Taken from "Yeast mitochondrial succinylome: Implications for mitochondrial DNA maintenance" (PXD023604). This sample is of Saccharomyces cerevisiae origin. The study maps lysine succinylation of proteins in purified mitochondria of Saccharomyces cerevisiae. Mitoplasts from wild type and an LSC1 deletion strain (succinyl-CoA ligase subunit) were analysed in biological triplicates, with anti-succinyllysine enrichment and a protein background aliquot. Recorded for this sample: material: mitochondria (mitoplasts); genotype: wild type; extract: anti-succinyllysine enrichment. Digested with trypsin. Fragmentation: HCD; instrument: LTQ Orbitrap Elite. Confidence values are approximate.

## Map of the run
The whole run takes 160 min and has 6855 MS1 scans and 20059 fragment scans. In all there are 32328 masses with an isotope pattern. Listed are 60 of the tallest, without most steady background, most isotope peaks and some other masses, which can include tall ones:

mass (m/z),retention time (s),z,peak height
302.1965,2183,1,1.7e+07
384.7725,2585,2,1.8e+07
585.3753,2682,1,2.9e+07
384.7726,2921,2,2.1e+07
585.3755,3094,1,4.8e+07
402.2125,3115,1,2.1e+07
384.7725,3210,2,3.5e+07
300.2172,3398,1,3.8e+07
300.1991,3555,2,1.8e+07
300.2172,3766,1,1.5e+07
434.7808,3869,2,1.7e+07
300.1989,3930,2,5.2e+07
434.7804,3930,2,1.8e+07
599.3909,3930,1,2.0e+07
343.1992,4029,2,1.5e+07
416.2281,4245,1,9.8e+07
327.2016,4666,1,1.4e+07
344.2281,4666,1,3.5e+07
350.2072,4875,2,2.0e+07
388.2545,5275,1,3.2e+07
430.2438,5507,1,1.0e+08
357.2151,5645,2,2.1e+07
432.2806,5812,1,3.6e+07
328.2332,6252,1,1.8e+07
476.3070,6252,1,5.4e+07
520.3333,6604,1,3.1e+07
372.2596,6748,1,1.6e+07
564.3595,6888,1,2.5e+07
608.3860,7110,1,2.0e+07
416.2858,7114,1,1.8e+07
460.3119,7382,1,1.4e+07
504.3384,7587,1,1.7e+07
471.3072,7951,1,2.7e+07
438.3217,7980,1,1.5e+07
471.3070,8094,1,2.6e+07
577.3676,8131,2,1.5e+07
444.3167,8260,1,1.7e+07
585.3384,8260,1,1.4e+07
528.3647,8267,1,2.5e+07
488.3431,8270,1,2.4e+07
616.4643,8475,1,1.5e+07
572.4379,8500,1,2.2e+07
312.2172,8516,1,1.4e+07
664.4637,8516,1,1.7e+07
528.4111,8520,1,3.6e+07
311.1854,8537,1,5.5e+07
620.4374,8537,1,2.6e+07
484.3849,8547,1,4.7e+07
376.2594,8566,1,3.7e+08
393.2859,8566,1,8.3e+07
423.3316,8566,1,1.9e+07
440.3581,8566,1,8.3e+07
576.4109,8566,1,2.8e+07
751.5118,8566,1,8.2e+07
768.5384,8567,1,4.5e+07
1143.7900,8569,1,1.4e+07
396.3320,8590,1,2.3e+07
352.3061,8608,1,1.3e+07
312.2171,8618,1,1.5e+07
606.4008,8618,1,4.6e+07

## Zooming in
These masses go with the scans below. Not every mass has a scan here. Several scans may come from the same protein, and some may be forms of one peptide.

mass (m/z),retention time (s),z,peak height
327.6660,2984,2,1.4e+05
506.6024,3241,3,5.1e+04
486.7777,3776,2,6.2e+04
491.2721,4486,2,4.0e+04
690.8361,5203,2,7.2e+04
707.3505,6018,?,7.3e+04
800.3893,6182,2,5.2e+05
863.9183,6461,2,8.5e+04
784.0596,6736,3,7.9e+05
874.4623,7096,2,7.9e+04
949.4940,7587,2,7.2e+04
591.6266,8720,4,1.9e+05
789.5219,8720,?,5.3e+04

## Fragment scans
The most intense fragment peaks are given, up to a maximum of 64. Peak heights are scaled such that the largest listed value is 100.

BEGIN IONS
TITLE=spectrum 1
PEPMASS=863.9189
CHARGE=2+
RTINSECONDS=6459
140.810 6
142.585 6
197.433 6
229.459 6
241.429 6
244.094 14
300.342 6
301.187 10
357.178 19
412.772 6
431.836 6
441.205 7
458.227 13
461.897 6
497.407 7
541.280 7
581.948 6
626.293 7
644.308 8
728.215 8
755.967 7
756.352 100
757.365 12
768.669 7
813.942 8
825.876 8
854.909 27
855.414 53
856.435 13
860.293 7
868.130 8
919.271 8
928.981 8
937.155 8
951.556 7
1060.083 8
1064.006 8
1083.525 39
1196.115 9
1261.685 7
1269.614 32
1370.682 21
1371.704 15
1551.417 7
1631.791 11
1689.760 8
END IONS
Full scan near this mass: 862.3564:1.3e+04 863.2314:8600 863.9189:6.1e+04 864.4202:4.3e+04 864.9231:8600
Putative peptide: QDITWK(succ)VPEGGDGPK
Conf.: 0.99
From: Probable electron transfer flavoprotein-ubiquinone oxidoreductase, mitochondrial (CIR2, Q08822)
Peaks accounted for: b2 = 244.094; y3 = 301.187; b3 = 357.178; b4-NH3 = 441.205; b4 = 458.227; b5-H2O = 626.293; b5 = 644.308; y8 = 756.352; prec-H2O^2 = 854.909; y9 = 855.414; y10 = 1083.525; y11 = 1269.614; y12 = 1370.682

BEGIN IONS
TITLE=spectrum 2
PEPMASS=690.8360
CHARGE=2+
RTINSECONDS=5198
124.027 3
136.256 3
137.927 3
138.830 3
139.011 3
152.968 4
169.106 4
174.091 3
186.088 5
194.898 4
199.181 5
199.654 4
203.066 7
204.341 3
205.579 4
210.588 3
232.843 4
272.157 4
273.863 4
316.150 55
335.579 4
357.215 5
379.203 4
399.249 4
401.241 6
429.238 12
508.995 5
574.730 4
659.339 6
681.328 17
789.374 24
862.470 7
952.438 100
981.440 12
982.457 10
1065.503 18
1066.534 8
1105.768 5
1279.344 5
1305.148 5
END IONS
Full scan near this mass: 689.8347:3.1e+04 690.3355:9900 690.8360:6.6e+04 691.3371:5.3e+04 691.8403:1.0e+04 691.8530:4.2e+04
Putative peptide: SDLIYDENNAVK
Conf.: 0.60
From: Probable electron transfer flavoprotein-ubiquinone oxidoreductase, mitochondrial (CIR2, Q08822), if the peptide is right
Peaks accounted for: int(NA) = 186.088; b2 = 203.066; b3 = 316.150; a4 = 401.241; b4 = 429.238; y7 = 789.374; y8 = 952.438

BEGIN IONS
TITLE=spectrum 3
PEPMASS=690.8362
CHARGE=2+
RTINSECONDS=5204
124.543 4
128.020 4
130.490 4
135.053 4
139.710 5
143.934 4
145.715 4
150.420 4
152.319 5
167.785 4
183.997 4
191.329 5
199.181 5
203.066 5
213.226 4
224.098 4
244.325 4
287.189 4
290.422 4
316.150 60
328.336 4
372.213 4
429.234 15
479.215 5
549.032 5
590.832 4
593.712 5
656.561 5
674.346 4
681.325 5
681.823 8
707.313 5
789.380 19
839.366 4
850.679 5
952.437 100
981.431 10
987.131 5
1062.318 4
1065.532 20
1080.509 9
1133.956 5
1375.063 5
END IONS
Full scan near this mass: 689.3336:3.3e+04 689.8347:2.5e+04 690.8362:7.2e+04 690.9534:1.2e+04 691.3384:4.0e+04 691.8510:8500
Putative peptide: SDLIYDENNAVK
Conf.: 0.90
From: Probable electron transfer flavoprotein-ubiquinone oxidoreductase, mitochondrial (CIR2, Q08822)
Peaks accounted for: b2 = 203.066; b3 = 316.150; b4 = 429.234; y6 = 674.346; y7 = 789.380; y8 = 952.437

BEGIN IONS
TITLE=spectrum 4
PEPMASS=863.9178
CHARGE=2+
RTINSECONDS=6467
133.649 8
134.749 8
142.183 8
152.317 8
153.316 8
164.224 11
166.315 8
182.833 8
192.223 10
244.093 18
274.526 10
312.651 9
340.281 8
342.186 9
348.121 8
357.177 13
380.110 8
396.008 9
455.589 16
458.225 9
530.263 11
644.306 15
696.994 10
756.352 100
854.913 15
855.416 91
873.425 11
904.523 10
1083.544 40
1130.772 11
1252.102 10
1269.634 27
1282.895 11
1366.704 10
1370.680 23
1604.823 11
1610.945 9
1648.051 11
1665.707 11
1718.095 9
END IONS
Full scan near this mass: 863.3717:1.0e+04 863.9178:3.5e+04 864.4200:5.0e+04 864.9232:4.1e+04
The same precursor as scan 1 and at about the same time. The peaks in common include scan 1's b3, b4, b5, y8, y9, y10, y11 and y12.
Putative peptide: QDITWK(succ)VPEGGDGPK
Conf.: 0.98
From: Probable electron transfer flavoprotein-ubiquinone oxidoreductase, mitochondrial (CIR2, Q08822)
Peaks accounted for: b2 = 244.093; b3 = 357.177; b4 = 458.225; y6 = 530.263; b5 = 644.306; y8 = 756.352; prec-H2O^2 = 854.913; y9 = 855.416; y10 = 1083.544; y11 = 1269.634; y12 = 1370.680

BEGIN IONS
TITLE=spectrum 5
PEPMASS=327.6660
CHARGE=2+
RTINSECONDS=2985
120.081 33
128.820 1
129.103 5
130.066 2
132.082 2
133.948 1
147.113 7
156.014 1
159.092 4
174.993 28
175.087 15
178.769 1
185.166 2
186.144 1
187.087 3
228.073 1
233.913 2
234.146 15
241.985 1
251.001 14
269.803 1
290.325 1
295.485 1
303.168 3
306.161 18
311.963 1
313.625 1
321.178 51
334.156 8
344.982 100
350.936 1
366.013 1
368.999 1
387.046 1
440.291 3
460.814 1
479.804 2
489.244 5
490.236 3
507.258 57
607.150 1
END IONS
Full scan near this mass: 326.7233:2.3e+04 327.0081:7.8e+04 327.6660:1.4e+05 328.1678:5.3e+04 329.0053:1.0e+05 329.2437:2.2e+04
Putative peptide: no peptide assigned

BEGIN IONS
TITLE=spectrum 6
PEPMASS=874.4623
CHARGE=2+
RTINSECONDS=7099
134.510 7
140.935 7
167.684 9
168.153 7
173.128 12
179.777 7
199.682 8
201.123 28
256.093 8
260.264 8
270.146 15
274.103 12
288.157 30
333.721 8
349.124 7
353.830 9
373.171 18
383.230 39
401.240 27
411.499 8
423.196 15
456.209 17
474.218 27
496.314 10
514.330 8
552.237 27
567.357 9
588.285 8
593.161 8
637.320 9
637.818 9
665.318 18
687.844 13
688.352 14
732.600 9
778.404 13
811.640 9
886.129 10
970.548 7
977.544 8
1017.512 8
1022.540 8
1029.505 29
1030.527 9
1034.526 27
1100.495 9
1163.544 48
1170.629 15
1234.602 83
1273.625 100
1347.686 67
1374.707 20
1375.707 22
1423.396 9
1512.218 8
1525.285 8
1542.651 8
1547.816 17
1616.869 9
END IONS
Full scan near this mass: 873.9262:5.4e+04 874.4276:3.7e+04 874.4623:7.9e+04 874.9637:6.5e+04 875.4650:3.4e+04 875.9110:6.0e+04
Putative peptide: SLSILAEQQLIEM(ox)EK
Conf.: 0.99
From: Mitochondrial import receptor subunit TOM22 (TOM22, P49334)
Peaks accounted for: a2 = 173.128; b2 = 201.123; b3-H2O = 270.146; b3 = 288.157; b4-H2O = 383.230; b4 = 401.240; y3 = 423.196; b5-H2O = 496.314; b5 = 514.330; y4 = 552.237; b6-H2O = 567.357; y5 = 665.318; y6 = 778.404; y8-NH3 = 1017.512; y8 = 1034.526; y9 = 1163.544; y10 = 1234.602; y11 = 1347.686; y13 = 1547.816

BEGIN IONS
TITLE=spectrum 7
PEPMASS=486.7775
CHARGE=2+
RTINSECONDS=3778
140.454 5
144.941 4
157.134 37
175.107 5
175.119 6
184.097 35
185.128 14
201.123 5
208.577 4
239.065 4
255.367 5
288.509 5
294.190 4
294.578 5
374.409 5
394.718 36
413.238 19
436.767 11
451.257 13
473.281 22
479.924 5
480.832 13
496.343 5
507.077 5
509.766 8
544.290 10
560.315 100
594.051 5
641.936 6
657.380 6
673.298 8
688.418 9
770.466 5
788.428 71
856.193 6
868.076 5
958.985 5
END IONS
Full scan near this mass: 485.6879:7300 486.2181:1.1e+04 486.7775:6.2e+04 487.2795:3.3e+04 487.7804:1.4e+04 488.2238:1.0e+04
Putative peptide: ALK(succ)SANLR
Conf.: 0.99
From: Alcohol dehydrogenase 2 (ADH2, P00331)
Peaks accounted for: a2 = 157.134; y1 = 175.119; b2 = 185.128; y6^2 = 394.718; b3 = 413.238; y7^2 = 451.257; y4 = 473.281; y5 = 560.315; y6 = 788.428

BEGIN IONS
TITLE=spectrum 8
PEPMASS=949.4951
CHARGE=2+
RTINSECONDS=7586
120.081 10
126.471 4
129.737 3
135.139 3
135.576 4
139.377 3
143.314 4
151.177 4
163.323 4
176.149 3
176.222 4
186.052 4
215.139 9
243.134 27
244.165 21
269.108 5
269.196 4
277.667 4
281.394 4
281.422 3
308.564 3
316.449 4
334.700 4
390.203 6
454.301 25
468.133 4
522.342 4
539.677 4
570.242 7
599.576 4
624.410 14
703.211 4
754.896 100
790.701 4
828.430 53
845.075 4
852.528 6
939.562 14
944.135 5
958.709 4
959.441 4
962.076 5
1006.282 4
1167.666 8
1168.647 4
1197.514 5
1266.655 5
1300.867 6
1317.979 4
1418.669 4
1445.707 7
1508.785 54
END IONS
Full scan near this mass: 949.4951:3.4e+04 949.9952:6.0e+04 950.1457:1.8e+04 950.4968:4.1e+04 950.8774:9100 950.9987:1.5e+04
Putative peptide: ELFPDEK(succ)SDIGIPLPK
Conf.: 0.99
From: Probable electron transfer flavoprotein-ubiquinone oxidoreductase, mitochondrial (CIR2, Q08822)
Peaks accounted for: immonium F = 120.081; a2 = 215.139; b2 = 243.134; y2 = 244.165; b3 = 390.203; y4 = 454.301; int(PDEK(succ)) = 570.242; y6 = 624.410; y13^2 = 754.896; y14^2 = 828.430; y8 = 852.528; y9 = 939.562; b7 = 959.441; y10 = 1167.666; y13 = 1508.785

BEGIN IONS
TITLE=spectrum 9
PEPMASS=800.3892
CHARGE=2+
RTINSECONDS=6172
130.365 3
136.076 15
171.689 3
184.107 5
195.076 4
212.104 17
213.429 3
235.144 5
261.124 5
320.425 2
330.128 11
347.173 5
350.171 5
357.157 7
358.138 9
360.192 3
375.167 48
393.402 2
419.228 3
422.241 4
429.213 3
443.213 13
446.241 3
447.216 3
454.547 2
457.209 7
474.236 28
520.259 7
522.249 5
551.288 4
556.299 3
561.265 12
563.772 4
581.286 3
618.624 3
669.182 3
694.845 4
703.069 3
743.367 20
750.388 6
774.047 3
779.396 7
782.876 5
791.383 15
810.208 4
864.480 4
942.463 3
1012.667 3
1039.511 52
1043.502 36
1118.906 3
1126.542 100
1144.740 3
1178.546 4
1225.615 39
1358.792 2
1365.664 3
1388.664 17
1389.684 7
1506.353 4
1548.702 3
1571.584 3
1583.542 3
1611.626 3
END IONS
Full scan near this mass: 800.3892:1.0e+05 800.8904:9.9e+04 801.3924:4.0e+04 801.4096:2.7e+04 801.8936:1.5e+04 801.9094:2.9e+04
Putative peptide: NPYVSPYK(succ)EFQK
Conf.: 0.90
Alternative assignments: NPYVSPYKEFQK(succ) (prob. 0.05)
Localization is not certain.
From: Probable electron transfer flavoprotein-ubiquinone oxidoreductase, mitochondrial (CIR2, Q08822)
Peaks accounted for (top candidate): immonium Y = 136.076; a2 = 184.107; b2-NH3 = 195.076; b2 = 212.104; int(PY) = 261.124; a3 = 347.173; int(YVS) = 350.171; b3-H2O = 357.157; b3-NH3 = 358.138; int(PYV) = 360.192; b3 = 375.167; y3 = 422.241; a4 = 446.241; b4-NH3 = 457.209; b4 = 474.236; y7^2 = 520.259; y4 = 551.288; b5 = 561.265; y8^2 = 563.772; y10^2 = 694.845; y11^2 = 743.367; y5 = 779.396; prec-H2O^2 = 791.383; y6 = 942.463; y7 = 1039.511; y8 = 1126.542; b9 = 1178.546; y9 = 1225.615; y10 = 1388.664

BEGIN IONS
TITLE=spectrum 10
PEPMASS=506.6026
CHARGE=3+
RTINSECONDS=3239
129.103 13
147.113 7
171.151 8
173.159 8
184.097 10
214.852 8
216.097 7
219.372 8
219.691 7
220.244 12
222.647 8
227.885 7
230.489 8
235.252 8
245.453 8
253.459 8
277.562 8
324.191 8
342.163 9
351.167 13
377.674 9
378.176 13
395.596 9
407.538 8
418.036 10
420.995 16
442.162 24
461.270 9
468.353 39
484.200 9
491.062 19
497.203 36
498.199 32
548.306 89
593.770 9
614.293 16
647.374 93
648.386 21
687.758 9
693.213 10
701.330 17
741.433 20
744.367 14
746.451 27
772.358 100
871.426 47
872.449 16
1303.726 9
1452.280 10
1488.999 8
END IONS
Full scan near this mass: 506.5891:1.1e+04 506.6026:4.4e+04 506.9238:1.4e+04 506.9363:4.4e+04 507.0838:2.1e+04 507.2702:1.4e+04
Putative peptide: no confident match

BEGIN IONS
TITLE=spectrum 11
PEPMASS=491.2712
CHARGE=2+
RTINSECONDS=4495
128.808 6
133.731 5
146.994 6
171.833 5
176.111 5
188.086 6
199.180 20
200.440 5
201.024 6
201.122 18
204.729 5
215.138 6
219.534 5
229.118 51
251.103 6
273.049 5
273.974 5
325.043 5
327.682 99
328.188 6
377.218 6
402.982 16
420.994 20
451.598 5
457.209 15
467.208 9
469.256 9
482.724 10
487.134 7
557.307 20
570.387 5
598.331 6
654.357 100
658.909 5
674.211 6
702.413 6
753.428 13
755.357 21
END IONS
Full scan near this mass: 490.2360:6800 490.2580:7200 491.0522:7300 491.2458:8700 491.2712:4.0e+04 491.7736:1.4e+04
Putative peptide: DIVPPGK(succ)R
Conf.: 0.40
From: Mitochondrial import receptor subunit TOM22 (TOM22, P49334), if the peptide is right
Peaks accounted for: a2 = 201.122; b2 = 229.118; y5^2 = 327.682; b3 = 328.188; y6^2 = 377.218; y4 = 557.307; y5 = 654.357; y6 = 753.428

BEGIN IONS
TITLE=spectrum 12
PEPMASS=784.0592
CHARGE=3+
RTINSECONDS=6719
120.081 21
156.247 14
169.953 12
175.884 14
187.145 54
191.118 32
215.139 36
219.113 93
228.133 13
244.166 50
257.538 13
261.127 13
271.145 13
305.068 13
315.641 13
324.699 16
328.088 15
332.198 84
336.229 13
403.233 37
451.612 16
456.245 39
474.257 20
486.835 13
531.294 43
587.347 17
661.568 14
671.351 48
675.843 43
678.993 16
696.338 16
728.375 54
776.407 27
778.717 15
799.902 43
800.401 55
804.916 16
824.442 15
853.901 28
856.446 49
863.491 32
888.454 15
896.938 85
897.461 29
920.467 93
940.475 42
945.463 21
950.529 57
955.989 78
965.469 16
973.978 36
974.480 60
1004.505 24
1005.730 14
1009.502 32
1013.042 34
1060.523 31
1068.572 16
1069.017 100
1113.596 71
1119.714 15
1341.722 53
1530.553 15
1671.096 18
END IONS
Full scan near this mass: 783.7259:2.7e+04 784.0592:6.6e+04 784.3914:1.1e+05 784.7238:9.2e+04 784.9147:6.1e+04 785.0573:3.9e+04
Putative peptide: none found

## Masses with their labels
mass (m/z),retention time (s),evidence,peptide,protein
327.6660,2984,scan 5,unlabelled,-
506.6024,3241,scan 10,unlabelled,-
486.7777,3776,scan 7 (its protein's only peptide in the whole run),ALK(succ)SANLR,ADH2 (rests on one peptide)
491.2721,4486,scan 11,DIVPPGK(succ)R (only a guess),"TOM22, if the peptide is right"
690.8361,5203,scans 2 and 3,SDLIYDENNAVK,CIR2
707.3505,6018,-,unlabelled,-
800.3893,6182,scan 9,NPYVSPYK(succ)EFQK (site uncertain),CIR2
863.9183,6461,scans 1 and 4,QDITWK(succ)VPEGGDGPK,CIR2
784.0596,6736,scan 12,unlabelled,-
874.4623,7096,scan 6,SLSILAEQQLIEM(ox)EK,TOM22
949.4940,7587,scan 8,ELFPDEK(succ)SDIGIPLPK,CIR2
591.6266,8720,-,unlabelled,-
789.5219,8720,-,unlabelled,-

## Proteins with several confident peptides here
- Scans 1, 3, 4, 8 and 9: 4 peptides of Probable electron transfer flavoprotein-ubiquinone oxidoreductase, mitochondrial (CIR2, Q08822). These scans cover residues 121-136, 200-211, 328-339 and 613-627 of its 631 residues. Scan 2 may belong here too.